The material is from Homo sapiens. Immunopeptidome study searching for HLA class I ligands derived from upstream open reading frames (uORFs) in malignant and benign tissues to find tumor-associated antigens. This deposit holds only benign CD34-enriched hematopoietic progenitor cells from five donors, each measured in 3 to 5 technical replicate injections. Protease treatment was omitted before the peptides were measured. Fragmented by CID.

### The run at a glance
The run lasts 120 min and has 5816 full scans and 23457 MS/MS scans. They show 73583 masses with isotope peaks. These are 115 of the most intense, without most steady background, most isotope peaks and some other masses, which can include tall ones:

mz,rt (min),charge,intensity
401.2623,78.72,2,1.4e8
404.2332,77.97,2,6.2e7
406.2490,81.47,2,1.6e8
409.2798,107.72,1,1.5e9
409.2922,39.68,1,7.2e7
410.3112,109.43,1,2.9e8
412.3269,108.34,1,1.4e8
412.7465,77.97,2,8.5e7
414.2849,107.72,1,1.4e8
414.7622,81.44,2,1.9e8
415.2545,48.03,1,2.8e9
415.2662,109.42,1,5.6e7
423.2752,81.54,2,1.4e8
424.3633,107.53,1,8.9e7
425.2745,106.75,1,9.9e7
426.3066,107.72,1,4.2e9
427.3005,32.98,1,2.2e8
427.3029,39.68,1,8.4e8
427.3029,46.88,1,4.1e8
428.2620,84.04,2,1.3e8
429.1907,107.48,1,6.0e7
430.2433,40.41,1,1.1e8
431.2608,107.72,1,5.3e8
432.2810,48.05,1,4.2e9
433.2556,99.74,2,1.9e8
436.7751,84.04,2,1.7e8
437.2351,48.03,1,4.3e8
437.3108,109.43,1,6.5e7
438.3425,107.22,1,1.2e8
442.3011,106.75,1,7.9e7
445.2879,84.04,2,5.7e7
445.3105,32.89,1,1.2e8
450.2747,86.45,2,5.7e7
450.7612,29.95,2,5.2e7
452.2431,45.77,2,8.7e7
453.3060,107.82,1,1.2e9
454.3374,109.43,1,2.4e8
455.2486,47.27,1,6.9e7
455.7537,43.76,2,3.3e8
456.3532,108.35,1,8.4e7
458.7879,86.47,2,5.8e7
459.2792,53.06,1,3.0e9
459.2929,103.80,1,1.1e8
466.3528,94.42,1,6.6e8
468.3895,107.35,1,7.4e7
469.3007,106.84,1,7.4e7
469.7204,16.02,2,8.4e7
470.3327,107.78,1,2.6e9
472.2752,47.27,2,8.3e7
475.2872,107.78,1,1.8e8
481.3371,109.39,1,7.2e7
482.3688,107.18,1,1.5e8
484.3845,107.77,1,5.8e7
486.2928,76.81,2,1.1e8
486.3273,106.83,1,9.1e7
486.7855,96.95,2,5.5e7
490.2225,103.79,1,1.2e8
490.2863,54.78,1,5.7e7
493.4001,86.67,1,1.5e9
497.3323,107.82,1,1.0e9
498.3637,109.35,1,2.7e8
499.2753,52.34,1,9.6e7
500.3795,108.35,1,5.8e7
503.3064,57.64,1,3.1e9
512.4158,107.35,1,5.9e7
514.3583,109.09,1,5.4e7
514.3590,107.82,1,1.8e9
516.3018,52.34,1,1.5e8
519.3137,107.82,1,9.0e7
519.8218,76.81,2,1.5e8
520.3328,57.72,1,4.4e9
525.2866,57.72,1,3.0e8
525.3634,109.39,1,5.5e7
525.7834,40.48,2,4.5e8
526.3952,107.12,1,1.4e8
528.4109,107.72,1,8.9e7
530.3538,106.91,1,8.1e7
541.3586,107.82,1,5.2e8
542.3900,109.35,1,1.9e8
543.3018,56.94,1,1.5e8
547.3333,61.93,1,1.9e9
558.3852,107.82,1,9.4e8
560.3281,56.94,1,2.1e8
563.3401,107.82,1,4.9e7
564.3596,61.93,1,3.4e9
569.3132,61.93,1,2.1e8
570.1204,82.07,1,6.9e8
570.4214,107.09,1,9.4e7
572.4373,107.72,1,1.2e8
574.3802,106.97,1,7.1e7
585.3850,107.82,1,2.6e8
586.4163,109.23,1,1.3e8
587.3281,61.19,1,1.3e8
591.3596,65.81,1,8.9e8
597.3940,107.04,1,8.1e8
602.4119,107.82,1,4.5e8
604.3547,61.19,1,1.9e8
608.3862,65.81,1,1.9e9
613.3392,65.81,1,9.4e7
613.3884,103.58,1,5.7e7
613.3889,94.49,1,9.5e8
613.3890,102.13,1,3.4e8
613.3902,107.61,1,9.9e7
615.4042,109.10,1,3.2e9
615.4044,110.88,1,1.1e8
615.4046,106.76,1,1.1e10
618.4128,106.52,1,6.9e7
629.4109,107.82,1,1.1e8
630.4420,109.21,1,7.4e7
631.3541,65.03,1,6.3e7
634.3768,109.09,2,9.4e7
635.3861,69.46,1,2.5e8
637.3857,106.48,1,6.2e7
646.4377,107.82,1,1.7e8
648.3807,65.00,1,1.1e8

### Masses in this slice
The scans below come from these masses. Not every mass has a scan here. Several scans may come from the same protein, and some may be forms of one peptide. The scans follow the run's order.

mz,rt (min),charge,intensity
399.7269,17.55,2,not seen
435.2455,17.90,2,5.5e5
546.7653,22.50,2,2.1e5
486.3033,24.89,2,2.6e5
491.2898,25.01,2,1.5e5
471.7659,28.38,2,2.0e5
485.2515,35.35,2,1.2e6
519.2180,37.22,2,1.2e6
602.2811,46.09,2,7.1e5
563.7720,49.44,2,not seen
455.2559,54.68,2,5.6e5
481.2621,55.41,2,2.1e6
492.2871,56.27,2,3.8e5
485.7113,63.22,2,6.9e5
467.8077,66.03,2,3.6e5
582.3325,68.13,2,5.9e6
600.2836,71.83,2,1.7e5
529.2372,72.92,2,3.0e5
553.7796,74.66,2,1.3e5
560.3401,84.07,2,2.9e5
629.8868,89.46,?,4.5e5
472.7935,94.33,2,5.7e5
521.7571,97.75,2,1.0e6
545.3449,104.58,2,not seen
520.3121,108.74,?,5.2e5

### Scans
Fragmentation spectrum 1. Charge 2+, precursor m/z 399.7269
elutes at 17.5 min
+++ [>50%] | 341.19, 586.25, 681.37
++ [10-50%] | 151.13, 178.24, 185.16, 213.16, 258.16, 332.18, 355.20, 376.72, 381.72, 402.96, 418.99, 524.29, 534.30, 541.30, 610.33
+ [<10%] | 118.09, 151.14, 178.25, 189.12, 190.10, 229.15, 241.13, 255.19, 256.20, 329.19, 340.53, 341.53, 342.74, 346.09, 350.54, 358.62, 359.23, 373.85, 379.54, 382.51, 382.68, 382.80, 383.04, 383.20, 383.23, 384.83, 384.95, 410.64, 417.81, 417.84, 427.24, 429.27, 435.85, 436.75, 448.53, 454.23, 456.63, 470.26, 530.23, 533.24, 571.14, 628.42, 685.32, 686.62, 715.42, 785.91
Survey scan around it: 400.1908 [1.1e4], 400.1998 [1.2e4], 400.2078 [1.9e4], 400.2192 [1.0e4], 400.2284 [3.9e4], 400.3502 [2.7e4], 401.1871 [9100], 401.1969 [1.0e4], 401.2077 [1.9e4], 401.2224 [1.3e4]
Assignment: TRAPPSAV, secure
Ion assignments:
* 118.09 = y1
* 189.12 = y2
* 470.26 = y5
* 541.30 = y6
* 258.16 = b2
* 329.19 = b3
* 610.33 = b6
* 681.37 = b7
* 341.19 = b7^2+
* 241.13 = b2-NH3
* 332.18 = b7-H2O^2+

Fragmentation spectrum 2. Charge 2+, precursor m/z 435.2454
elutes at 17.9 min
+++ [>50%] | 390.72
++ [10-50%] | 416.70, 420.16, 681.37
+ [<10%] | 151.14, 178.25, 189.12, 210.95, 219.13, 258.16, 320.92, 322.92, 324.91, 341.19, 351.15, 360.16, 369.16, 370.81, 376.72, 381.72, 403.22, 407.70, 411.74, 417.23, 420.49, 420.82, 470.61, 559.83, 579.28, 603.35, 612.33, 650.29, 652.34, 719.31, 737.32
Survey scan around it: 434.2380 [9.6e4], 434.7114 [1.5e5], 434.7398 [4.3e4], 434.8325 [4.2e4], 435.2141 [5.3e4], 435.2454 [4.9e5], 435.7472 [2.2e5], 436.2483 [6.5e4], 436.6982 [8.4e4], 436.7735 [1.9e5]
Compared with scan 1, this peptide measures about 71.04 Da heavier. Recurring here: scan 1's b2, b7 and b7^2+. Moved by the same mass: scan 1's y1 to 189.12 (y2 here), y6 to 612.33 (y7 here).
Assignment: TRAPPSAVA, probable
Ion assignments:
* 189.12 = y2
* 612.33 = y7
* 258.16 = b2
* 681.37 = b7
* 341.19 = b7^2+
* 390.72 = b8^2+
* 381.72 = b8-H2O^2+

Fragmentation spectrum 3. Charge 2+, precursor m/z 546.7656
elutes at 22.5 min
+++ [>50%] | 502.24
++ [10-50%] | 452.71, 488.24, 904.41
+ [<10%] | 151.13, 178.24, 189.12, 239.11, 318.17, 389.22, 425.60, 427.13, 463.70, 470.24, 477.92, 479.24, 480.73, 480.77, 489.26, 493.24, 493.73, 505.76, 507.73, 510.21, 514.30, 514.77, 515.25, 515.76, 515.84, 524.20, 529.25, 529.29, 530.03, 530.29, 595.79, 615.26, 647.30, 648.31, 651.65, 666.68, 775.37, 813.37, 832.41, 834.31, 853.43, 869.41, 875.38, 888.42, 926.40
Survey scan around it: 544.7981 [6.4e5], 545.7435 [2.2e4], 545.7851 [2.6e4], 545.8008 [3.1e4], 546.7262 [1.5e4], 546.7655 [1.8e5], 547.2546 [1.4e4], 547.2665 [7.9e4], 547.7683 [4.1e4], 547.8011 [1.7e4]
Assignment: M[Oxidation]LKEEQEVA, secure
Ion assignments:
* 189.12 = y2
* 318.17 = y3
* 832.41 = y7
* 389.22 = b3
* 647.30 = b5
* 775.37 = b6
* 904.41 = b7
* 452.71 = b7^2+
* 502.24 = b8^2+
* 493.24 = b8-H2O^2+
* 493.73 = b8-NH3^2+
* 514.77 = parent-CH4SO^2+

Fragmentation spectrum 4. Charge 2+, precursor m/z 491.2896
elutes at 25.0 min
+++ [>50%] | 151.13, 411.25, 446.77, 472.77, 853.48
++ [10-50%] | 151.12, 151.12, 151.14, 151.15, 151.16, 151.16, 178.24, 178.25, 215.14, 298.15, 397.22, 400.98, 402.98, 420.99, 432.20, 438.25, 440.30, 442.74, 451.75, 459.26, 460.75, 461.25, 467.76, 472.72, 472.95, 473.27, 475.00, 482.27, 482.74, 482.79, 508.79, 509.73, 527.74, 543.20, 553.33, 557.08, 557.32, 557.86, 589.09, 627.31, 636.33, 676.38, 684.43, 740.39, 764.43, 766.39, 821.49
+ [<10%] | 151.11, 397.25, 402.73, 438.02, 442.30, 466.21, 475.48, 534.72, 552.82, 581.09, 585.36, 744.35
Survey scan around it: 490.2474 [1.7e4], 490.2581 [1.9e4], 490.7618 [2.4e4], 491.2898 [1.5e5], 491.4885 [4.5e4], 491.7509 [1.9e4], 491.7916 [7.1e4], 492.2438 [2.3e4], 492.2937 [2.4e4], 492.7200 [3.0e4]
Assignment: KLLTEVHAA, secure
Ion assignments:
* 298.15 = y3
* 397.22 = y4
* 627.31 = y6
* 740.39 = y7
* 853.48 = y8
* 585.36 = b5
* 684.43 = b6
* 821.49 = b7
* 411.25 = b7^2+
* 446.77 = b8^2+
* 402.73 = b7-NH3^2+
* 438.25 = b8-NH3^2+

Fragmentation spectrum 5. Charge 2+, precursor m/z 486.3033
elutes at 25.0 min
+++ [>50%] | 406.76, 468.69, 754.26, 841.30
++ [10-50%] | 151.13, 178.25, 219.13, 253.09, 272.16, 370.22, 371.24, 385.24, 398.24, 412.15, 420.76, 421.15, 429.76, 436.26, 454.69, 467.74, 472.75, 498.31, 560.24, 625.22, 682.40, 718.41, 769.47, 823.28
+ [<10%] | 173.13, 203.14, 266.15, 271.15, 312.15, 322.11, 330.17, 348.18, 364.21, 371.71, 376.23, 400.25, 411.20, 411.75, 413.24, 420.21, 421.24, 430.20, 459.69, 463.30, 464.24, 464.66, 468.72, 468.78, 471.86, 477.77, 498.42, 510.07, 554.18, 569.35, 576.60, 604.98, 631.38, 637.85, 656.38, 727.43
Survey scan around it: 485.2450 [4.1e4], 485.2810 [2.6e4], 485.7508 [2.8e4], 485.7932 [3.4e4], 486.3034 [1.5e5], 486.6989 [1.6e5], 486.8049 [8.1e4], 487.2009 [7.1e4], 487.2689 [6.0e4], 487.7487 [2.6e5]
Assignment: NRVKSAIAI, probable
Ion assignments:
* 203.14 = y2
* 271.15 = b2
* 370.22 = b3
* 498.31 = b4
* 656.38 = b6
* 769.47 = b7
* 385.24 = b7^2+
* 420.76 = b8^2+
* 376.23 = b7-H2O^2+
* 411.75 = b8-H2O^2+

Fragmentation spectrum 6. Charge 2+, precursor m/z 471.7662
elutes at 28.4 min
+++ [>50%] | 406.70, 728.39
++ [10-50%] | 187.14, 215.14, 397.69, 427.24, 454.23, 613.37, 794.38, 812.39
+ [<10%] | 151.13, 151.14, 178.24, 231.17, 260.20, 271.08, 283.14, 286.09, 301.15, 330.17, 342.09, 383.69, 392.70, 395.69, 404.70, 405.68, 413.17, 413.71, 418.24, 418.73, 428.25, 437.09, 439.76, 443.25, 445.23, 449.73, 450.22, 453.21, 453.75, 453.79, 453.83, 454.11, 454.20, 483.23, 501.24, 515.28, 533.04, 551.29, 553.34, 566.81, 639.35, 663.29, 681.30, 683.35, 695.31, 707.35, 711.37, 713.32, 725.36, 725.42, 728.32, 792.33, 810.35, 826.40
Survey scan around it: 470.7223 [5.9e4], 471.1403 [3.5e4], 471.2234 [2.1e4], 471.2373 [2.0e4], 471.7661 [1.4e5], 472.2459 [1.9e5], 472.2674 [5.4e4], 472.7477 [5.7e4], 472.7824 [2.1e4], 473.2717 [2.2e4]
Assignment: TLDGKPLQA, secure
Ion assignments:
* 428.25 = y4
* 613.37 = y6
* 728.39 = y7
* 215.14 = b2
* 330.17 = b3
* 515.28 = b5
* 725.42 = b7
* 427.24 = b8^2+
* 711.37 = y7-NH3
* 418.24 = b8-H2O^2+
* 418.73 = b8-NH3^2+
* 187.14 = a2
* 301.15 = int(DGK)

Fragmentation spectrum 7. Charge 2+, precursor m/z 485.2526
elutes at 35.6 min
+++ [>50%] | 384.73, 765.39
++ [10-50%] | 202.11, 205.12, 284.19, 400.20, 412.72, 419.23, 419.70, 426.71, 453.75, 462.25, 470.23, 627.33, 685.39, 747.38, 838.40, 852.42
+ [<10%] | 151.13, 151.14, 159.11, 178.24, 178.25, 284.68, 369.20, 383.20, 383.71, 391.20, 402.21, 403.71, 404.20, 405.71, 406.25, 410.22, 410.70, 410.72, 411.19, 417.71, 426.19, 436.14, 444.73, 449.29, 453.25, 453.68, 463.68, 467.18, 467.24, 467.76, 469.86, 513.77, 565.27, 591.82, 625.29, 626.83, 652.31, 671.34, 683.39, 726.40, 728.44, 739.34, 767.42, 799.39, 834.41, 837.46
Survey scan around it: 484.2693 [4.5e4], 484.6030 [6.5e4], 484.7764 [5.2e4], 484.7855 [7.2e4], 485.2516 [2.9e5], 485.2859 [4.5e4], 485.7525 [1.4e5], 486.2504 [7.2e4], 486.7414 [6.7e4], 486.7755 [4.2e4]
Assignment: GLQEHSISV, secure
Ion assignments:
* 205.12 = y2
* 671.34 = y6
* 799.39 = y7
* 400.20 = y7^2+
* 565.27 = b5
* 652.31 = b6
* 765.39 = b7
* 383.20 = b7^2+
* 852.42 = b8
* 426.71 = b8^2+
* 391.20 = y7-H2O^2+
* 747.38 = b7-H2O
* 834.41 = b8-H2O
* 417.71 = b8-H2O^2+

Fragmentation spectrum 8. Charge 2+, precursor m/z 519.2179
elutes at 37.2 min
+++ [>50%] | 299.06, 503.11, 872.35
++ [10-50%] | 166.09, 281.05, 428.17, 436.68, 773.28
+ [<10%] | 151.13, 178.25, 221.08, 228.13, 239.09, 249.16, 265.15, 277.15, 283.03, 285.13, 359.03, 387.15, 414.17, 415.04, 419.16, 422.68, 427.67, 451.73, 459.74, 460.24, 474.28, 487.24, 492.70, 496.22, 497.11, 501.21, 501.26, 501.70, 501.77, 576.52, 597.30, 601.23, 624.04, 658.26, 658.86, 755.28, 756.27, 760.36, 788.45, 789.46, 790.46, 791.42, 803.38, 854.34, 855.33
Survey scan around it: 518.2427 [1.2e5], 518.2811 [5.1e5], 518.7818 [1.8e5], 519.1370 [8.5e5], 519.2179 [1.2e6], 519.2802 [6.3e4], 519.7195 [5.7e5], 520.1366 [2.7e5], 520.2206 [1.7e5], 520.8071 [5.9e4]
Assignment: FHDNSGDVF, secure
Ion assignments:
* 166.09 = y1
* 265.15 = y2
* 285.13 = b2
* 601.23 = b5
* 658.26 = b6
* 773.28 = b7
* 387.15 = b7^2+
* 872.35 = b8
* 436.68 = b8^2+
* 755.28 = b7-H2O
* 854.34 = b8-H2O
* 855.33 = b8-NH3
* 427.67 = b8-H2O^2+
* 428.17 = b8-NH3^2+

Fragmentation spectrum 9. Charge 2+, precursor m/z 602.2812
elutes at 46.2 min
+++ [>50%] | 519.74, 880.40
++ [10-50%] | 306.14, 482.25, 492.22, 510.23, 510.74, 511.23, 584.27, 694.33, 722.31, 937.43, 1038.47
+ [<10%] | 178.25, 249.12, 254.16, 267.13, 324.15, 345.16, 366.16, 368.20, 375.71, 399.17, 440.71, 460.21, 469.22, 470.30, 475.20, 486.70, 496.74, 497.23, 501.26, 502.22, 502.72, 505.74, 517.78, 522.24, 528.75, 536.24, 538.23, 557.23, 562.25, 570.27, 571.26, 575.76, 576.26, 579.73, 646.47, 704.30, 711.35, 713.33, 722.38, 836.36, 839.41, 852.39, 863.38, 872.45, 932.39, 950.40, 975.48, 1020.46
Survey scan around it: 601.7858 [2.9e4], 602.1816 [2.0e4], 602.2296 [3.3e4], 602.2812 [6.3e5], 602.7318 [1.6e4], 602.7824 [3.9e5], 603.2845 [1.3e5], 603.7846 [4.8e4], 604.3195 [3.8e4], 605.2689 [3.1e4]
Assignment: RPNNPDWGTF, secure
Ion assignments:
* 267.13 = y2
* 324.15 = y3
* 510.23 = y4
* 722.31 = y6
* 836.36 = y7
* 950.40 = y8
* 254.16 = b2
* 368.20 = b3
* 482.25 = b4
* 694.33 = b6
* 880.40 = b7
* 440.71 = b7^2+
* 937.43 = b8
* 469.22 = b8^2+
* 1038.47 = b9
* 519.74 = b9^2+
* 249.12 = y2-H2O
* 306.14 = y3-H2O
* 492.22 = y4-H2O
* 704.30 = y6-H2O
* 932.39 = y8-H2O
* 863.38 = b7-NH3
* 460.21 = b8-H2O^2+
* 1020.46 = b9-H2O
* 510.74 = b9-H2O^2+
* 511.23 = b9-NH3^2+
* 345.16 = int(WGT)
* 399.17 = int(PDW)
* 538.23 = int(PNNPD)
* 557.23 = int(PDWGT)

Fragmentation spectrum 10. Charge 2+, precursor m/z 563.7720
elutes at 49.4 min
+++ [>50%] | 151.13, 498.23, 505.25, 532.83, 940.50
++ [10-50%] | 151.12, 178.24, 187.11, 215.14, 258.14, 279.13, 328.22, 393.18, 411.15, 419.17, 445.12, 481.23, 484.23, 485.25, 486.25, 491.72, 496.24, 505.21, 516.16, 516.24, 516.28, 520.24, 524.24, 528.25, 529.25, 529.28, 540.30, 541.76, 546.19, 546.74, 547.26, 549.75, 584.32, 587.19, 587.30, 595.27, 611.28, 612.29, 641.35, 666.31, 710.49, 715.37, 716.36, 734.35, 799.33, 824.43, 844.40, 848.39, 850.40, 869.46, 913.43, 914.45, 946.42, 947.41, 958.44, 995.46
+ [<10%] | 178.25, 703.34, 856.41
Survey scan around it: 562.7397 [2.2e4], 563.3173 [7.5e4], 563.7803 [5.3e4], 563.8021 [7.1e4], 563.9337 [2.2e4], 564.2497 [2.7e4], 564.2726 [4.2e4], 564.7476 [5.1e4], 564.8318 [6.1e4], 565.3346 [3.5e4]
Assignment: APNEMVYRF, probable
Ion assignments:
* 485.25 = y3
* 584.32 = y4
* 715.37 = y5
* 844.40 = y6
* 958.44 = y7
* 528.25 = y8^2+
* 481.23 = b8^2+

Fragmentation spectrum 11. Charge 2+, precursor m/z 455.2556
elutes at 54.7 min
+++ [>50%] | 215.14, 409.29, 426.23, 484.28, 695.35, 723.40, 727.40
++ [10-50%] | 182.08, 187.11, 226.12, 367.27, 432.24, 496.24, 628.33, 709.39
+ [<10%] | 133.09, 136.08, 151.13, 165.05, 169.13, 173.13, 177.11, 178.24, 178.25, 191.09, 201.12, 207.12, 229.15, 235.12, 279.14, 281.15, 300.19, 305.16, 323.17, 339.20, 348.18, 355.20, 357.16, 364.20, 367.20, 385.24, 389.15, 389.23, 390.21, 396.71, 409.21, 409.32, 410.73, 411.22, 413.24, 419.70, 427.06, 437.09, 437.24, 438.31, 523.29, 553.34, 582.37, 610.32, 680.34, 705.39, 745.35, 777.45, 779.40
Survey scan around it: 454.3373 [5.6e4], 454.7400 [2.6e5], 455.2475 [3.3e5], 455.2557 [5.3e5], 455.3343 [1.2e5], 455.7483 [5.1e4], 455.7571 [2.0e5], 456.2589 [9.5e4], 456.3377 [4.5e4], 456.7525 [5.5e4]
Assignment: SLPQPSIPA, secure
Ion assignments:
* 187.11 = y2
* 300.19 = y3
* 484.28 = y5
* 709.39 = y7
* 201.12 = b2
* 426.23 = b4
* 523.29 = b5
* 610.32 = b6
* 723.40 = b7
* 409.21 = b4-NH3
* 705.39 = b7-H2O
* 173.13 = a2
* 323.17 = int(PQP)
* 339.20 = int(LPQ)
Probable second peptide in the scan: IADISQVY/2 at m/z 454.74, with y1 182.08, y2 281.15, b4 413.24, y4 496.24, b6 628.33, b7 727.40

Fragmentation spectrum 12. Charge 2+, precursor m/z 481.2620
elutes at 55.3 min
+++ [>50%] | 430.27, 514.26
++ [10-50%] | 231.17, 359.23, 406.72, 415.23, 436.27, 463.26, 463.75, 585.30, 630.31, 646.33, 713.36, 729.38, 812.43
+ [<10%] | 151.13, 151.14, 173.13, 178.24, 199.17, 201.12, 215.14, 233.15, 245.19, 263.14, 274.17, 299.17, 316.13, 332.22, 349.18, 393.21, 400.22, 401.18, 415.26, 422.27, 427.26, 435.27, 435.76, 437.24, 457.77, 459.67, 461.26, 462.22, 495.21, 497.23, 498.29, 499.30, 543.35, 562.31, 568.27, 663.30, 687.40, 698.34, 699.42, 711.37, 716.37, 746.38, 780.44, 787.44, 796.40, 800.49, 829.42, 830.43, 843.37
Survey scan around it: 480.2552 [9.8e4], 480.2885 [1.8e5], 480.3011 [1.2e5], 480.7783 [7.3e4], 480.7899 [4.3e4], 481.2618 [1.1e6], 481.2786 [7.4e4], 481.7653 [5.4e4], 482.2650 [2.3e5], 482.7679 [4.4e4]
Assignment: SLAQTEVTL, probable
Ion assignments:
* 233.15 = y2
* 332.22 = y3
* 461.26 = y4
* 562.31 = y5
* 201.12 = b2
* 400.22 = b4
* 630.31 = b6
* 729.38 = b7
* 830.43 = b8
* 215.14 = y2-H2O
* 711.37 = b7-H2O
* 173.13 = a2

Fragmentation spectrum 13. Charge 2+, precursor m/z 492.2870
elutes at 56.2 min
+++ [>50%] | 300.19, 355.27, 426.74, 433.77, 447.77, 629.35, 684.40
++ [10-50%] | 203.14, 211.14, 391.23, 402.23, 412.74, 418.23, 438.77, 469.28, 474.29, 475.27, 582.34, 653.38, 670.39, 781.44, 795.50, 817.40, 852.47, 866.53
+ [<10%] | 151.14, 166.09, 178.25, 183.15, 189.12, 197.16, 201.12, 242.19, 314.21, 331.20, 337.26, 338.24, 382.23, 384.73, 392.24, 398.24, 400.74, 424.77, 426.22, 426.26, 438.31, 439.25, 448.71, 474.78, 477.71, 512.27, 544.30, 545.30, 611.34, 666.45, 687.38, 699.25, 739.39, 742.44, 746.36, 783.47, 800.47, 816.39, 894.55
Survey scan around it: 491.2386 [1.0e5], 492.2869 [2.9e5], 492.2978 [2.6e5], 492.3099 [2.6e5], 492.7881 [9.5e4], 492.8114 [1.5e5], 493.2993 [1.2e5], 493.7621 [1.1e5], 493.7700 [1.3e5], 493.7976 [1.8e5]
Assignment: LHAFIAQAL, secure
Ion assignments:
* 203.14 = y2
* 331.20 = y3
* 402.23 = y4
* 582.34 = b5
* 653.38 = b6
* 781.44 = b7
* 852.47 = b8
* 426.74 = b8^2+
* 418.23 = b8-NH3^2+
Probable second peptide in the scan: KILPTLEAV/2 at m/z 492.31, with y2 189.12, b2 242.19, b3 355.27, y6 629.35, b6 666.45, y7 742.44, b7 795.50, b8 866.53

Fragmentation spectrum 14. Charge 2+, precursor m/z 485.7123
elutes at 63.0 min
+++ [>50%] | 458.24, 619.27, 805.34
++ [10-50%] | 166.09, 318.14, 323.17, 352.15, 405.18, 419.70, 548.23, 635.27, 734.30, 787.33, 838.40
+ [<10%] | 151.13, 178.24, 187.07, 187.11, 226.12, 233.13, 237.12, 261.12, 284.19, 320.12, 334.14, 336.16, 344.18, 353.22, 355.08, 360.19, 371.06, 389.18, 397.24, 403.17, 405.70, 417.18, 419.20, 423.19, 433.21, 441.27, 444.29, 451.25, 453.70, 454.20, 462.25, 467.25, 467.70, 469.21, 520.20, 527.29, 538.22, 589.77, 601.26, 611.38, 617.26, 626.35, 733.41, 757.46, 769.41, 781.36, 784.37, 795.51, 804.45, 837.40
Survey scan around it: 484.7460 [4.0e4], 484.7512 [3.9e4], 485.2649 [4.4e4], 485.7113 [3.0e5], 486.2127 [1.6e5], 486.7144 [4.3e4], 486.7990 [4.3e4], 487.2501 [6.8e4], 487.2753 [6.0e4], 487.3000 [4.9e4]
Assignment: TSFPDADAF, secure
Ion assignments:
* 166.09 = y1
* 237.12 = y2
* 352.15 = y3
* 423.19 = y4
* 538.22 = y5
* 635.27 = y6
* 336.16 = b3
* 433.21 = b4
* 548.23 = b5
* 619.27 = b6
* 734.30 = b7
* 805.34 = b8
* 334.14 = y3-H2O
* 405.18 = y4-H2O
* 520.20 = y5-H2O
* 617.26 = y6-H2O
* 318.14 = b3-H2O
* 601.26 = b6-H2O
* 787.33 = b8-H2O
* 187.07 = int(DA)

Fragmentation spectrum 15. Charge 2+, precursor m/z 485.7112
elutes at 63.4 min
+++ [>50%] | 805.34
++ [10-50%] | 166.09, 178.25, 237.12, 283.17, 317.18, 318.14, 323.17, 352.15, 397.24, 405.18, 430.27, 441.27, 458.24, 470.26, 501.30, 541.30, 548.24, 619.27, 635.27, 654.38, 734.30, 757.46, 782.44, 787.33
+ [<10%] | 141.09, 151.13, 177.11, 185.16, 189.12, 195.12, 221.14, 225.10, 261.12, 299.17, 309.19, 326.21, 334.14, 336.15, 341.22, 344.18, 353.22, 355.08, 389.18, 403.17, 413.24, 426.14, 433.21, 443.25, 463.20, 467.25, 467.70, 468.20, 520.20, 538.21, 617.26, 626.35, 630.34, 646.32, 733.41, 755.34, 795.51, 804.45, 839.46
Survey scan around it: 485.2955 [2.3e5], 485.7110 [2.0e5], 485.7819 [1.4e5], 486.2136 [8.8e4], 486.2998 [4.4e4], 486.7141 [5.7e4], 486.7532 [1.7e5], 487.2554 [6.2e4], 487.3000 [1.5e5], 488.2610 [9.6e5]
The same precursor as scan 14 and at about the same time. The peaks in common include scan 14's b6, b7, b8, y1, y2, y3, y5 and y6.
Assignment: TSFPDADAF, secure
Ion assignments:
* 166.09 = y1
* 237.12 = y2
* 352.15 = y3
* 538.21 = y5
* 635.27 = y6
* 336.15 = b3
* 433.21 = b4
* 548.24 = b5
* 619.27 = b6
* 734.30 = b7
* 805.34 = b8
* 334.14 = y3-H2O
* 405.18 = y4-H2O
* 520.20 = y5-H2O
* 617.26 = y6-H2O
* 318.14 = b3-H2O
* 787.33 = b8-H2O
Probable second peptide in the scan: VLQEALQGL/2 at m/z 485.78, with y2 189.12, y3 317.18, b3 341.22, y4 430.27, b4 470.26, y5 501.30, b5 541.30, y6 630.34, b6 654.38, b7 782.44

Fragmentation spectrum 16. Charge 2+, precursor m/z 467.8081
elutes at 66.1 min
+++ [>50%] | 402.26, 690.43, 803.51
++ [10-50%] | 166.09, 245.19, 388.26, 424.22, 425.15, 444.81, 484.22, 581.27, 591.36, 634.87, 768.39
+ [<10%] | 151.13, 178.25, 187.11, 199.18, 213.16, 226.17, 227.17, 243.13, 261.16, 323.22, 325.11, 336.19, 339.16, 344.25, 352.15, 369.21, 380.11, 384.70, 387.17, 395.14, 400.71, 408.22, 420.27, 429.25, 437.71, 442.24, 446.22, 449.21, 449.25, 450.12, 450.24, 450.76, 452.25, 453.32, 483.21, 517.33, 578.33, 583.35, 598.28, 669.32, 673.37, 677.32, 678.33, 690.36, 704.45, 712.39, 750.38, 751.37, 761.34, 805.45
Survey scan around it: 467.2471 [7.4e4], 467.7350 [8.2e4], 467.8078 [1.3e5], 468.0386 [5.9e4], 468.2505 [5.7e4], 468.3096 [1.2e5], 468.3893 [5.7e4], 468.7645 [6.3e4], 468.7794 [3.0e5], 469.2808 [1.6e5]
Assignment: ALGHVIVLL, uncertain; GLLHGLVLL, outside chance; AAIHVVVLL, outside chance
Ion assignments, assuming the first:
* 245.19 = y2
* 344.25 = y3
* 591.36 = b6
* 690.43 = b7
* 803.51 = b8
* 402.26 = b8^2+
* 227.17 = y2-H2O
* 213.16 = int(VI)
Probable second peptide in the scan: DASPVQAVF/2 at m/z 467.24, with y1 166.09, y3 336.19, b6 598.28, b7 669.32, b8 768.39

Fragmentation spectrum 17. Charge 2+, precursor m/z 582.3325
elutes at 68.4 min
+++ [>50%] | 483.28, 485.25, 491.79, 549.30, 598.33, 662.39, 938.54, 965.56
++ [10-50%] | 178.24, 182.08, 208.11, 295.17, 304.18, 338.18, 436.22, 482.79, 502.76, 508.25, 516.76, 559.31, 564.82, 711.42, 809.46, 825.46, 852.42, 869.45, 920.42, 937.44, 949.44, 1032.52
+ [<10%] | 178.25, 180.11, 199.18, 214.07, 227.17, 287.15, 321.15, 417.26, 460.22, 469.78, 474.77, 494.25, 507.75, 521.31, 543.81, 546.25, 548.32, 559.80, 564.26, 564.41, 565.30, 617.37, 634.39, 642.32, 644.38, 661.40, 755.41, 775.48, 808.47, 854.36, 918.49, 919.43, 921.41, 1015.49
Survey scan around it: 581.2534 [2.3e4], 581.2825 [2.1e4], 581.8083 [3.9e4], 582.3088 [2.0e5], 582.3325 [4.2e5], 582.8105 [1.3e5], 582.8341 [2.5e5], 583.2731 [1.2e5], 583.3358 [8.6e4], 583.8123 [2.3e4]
Assignment: QPINLIFRY, secure
Ion assignments:
* 182.08 = y1
* 338.18 = y2
* 485.25 = y3
* 598.33 = y4
* 711.42 = y5
* 825.46 = y6
* 938.54 = y7
* 469.78 = y7^2+
* 491.79 = b8^2+
* 321.15 = y2-NH3
* 208.11 = b2-H2O
* 436.22 = b4-NH3
* 548.32 = b5-H2O
* 549.30 = b5-NH3
* 661.40 = b6-H2O
* 662.39 = b6-NH3
* 808.47 = b7-H2O
* 809.46 = b7-NH3
* 965.56 = b8-NH3
* 482.79 = b8-H2O^2+
* 483.28 = b8-NH3^2+
* 199.18 = int(LI-CO)
* 227.17 = int(LI)
* 304.18 = int(FR)
* 417.26 = int(IFR)

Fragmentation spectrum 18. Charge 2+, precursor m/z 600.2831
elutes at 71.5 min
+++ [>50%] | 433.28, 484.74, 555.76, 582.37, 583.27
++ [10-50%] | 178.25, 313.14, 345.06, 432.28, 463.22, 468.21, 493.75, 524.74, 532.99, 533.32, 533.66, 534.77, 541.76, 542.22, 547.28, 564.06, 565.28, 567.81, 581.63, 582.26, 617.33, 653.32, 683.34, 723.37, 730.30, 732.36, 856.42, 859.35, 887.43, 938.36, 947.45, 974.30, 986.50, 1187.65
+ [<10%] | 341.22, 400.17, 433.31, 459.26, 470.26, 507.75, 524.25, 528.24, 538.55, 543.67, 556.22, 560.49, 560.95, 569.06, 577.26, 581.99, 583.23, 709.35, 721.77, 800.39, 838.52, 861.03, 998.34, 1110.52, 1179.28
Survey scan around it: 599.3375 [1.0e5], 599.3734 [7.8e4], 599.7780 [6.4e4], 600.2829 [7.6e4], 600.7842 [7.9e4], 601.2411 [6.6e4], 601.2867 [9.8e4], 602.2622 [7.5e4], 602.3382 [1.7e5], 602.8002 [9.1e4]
Assignment: NLIEFDTNYA, probable
Ion assignments:
* 468.21 = y4
* 583.23 = y5
* 730.30 = y6
* 859.35 = y7
* 341.22 = b3
* 470.26 = b4
* 617.33 = b5
* 732.36 = b6
* 947.45 = b8
* 1110.52 = b9

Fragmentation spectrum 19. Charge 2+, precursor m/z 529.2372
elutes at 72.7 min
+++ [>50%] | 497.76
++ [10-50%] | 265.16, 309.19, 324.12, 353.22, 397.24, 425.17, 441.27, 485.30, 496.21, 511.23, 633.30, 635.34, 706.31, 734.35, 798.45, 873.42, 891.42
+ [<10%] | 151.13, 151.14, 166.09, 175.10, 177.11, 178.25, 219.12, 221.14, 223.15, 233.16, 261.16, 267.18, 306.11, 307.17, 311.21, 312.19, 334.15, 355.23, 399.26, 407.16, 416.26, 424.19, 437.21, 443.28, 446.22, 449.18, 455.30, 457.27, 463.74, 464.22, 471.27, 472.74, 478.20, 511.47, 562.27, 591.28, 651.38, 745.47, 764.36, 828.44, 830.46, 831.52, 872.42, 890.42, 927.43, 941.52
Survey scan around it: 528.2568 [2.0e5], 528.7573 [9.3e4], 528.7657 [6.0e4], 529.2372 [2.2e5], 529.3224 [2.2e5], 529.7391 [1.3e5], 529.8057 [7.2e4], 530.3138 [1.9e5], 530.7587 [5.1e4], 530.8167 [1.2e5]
Assignment: FWDLATGTM[Oxidation], secure
Ion assignments:
* 324.12 = y3
* 425.17 = y4
* 496.21 = y5
* 334.15 = b2
* 449.18 = b3
* 562.27 = b4
* 633.30 = b5
* 734.35 = b6
* 306.11 = y3-H2O
* 407.16 = y4-H2O
* 478.20 = y5-H2O
* 591.28 = y6-H2O
* 706.31 = y7-H2O

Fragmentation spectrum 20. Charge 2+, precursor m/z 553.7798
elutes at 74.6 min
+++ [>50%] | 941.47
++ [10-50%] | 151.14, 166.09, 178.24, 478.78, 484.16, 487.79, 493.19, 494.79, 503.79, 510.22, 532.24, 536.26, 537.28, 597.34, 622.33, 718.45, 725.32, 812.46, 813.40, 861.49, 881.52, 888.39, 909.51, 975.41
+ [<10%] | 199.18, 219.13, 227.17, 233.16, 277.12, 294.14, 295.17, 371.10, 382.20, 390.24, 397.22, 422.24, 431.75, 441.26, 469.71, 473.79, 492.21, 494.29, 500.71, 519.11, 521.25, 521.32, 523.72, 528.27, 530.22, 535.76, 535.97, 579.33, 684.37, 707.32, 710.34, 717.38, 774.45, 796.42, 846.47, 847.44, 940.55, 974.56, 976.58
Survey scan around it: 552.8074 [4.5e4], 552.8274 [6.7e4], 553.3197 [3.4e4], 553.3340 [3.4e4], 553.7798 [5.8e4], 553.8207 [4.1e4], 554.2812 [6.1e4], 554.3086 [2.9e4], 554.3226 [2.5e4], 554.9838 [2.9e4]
Assignment: IPWTVSEQF, secure
Ion assignments:
* 166.09 = y1
* 294.14 = y2
* 510.22 = y4
* 710.34 = y6
* 397.22 = b3
* 597.34 = b5
* 684.37 = b6
* 813.40 = b7
* 941.47 = b8
* 277.12 = y2-NH3
* 492.21 = y4-H2O
* 493.19 = y4-NH3
* 579.33 = b5-H2O

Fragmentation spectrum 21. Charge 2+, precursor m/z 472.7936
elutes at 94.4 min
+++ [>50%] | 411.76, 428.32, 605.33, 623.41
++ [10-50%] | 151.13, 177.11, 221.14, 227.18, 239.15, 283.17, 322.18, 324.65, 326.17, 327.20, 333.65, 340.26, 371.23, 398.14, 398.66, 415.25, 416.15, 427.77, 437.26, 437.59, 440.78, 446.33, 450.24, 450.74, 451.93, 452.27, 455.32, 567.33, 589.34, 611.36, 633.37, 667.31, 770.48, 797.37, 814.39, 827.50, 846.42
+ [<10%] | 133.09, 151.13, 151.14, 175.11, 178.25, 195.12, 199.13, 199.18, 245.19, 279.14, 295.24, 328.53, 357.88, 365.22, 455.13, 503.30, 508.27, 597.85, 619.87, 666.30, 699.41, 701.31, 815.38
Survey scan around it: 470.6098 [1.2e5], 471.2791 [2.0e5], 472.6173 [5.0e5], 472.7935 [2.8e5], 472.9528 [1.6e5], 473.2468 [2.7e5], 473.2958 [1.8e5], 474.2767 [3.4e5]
Assignment: ILLPSVFGV, secure
Ion assignments:
* 175.11 = y2
* 322.18 = y3
* 508.27 = y5
* 605.33 = y6
* 227.18 = b2
* 340.26 = b3
* 623.41 = b6
* 770.48 = b7
* 827.50 = b8
* 199.18 = a2

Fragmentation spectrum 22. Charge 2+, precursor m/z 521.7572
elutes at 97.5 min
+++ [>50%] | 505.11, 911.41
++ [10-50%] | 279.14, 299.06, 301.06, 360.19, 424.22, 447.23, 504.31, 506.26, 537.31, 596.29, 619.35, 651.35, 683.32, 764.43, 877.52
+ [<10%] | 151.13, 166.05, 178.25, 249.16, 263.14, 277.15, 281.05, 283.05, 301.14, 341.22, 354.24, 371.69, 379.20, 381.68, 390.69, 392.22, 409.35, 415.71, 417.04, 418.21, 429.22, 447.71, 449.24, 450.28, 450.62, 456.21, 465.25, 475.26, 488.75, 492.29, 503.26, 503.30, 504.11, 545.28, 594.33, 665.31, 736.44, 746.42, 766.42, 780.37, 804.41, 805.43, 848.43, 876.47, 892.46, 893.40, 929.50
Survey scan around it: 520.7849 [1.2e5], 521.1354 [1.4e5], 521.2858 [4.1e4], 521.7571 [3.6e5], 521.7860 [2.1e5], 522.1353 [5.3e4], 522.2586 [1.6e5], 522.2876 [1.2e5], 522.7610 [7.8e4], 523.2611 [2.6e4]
Assignment: FPGFFSPML, secure
Ion assignments:
* 263.14 = y2
* 360.19 = y3
* 447.23 = y4
* 596.29 = b5
* 683.32 = b6
* 780.37 = b7
* 911.41 = b8
* 429.22 = y4-H2O
* 665.31 = b6-H2O
* 893.40 = b8-H2O
Probable second peptide in the scan: YLFLGGILM[Oxidation]/2 at m/z 521.79, with y1 166.05, b2 277.15, y2 279.14, y3 392.22, b3 424.22, y4 449.24, y5 506.26, b4 537.31, y6 619.35, b6 651.35, b7 764.43, y7 766.42, b8 877.52

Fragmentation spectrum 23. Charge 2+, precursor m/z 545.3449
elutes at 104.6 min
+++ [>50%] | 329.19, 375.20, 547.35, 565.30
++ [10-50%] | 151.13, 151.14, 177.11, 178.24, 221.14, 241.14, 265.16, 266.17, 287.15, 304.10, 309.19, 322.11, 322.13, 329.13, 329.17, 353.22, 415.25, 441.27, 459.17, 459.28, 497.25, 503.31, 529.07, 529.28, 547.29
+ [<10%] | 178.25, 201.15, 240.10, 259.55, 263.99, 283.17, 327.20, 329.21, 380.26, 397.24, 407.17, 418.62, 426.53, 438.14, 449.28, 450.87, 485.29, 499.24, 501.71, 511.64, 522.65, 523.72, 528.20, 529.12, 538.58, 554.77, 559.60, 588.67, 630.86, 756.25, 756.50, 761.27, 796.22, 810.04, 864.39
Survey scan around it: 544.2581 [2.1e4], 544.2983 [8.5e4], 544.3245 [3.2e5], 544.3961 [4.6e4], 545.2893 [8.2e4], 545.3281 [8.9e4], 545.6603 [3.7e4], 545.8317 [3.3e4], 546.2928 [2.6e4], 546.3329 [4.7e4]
Assignment: not identified

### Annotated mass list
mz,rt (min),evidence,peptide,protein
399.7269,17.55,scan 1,TRAPPSAV,PYURF
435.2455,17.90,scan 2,TRAPPSAVA,PYURF
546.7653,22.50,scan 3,M[Oxidation]LKEEQEVA,IFITM2
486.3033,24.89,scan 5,NRVKSAIAI,GPAT3
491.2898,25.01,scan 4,KLLTEVHAA,ADAM8
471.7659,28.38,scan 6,TLDGKPLQA,ACIN1
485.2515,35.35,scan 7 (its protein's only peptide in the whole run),GLQEHSISV,TBC1D1 (rests on one peptide)
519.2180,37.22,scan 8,FHDNSGDVF,NUP210
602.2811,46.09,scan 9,RPNNPDWGTF,FGA
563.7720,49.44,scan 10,APNEMVYRF,KIF2A
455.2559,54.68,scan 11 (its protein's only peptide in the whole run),SLPQPSIPA,WNK1 (rests on one peptide)
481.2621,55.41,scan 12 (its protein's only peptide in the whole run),SLAQTEVTL,ELP5 (rests on one peptide)
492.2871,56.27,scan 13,LHAFIAQAL,FAM120B
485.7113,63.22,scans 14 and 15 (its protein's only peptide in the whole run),TSFPDADAF,EMD (rests on one peptide)
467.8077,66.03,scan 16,ALGHVIVLL (only a guess),"INTS10, if the peptide is right"
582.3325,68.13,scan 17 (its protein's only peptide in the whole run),QPINLIFRY,SNRPE (rests on one peptide)
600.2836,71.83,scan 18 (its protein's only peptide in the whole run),NLIEFDTNYA,ARRB2 (rests on one peptide)
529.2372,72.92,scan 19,FWDLATGTM[Oxidation],HPX
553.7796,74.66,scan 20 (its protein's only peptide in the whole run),IPWTVSEQF,NAT10 (rests on one peptide)
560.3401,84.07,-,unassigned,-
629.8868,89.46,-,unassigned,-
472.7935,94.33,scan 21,ILLPSVFGV,GPAT3
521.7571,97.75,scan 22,FPGFFSPML,FGA
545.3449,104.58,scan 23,unassigned,-
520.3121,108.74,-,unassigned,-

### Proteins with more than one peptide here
- Scans 1 and 2: 2 peptides of Protein preY, mitochondrial (PYURF, Q96I23). These scans cover residues 16-24 of its 114 residues.
- Scans 5 and 21: 2 peptides of Glycerol-3-phosphate acyltransferase 3 (GPAT3, Q53EU6). These scans cover residues 22-30 and 385-393 of its 434 residues.
- Scans 9 and 22: 2 peptides of Fibrinogen alpha chain (FGA, P02671). These scans cover residues 404-413 and 529-537 of its 866 residues.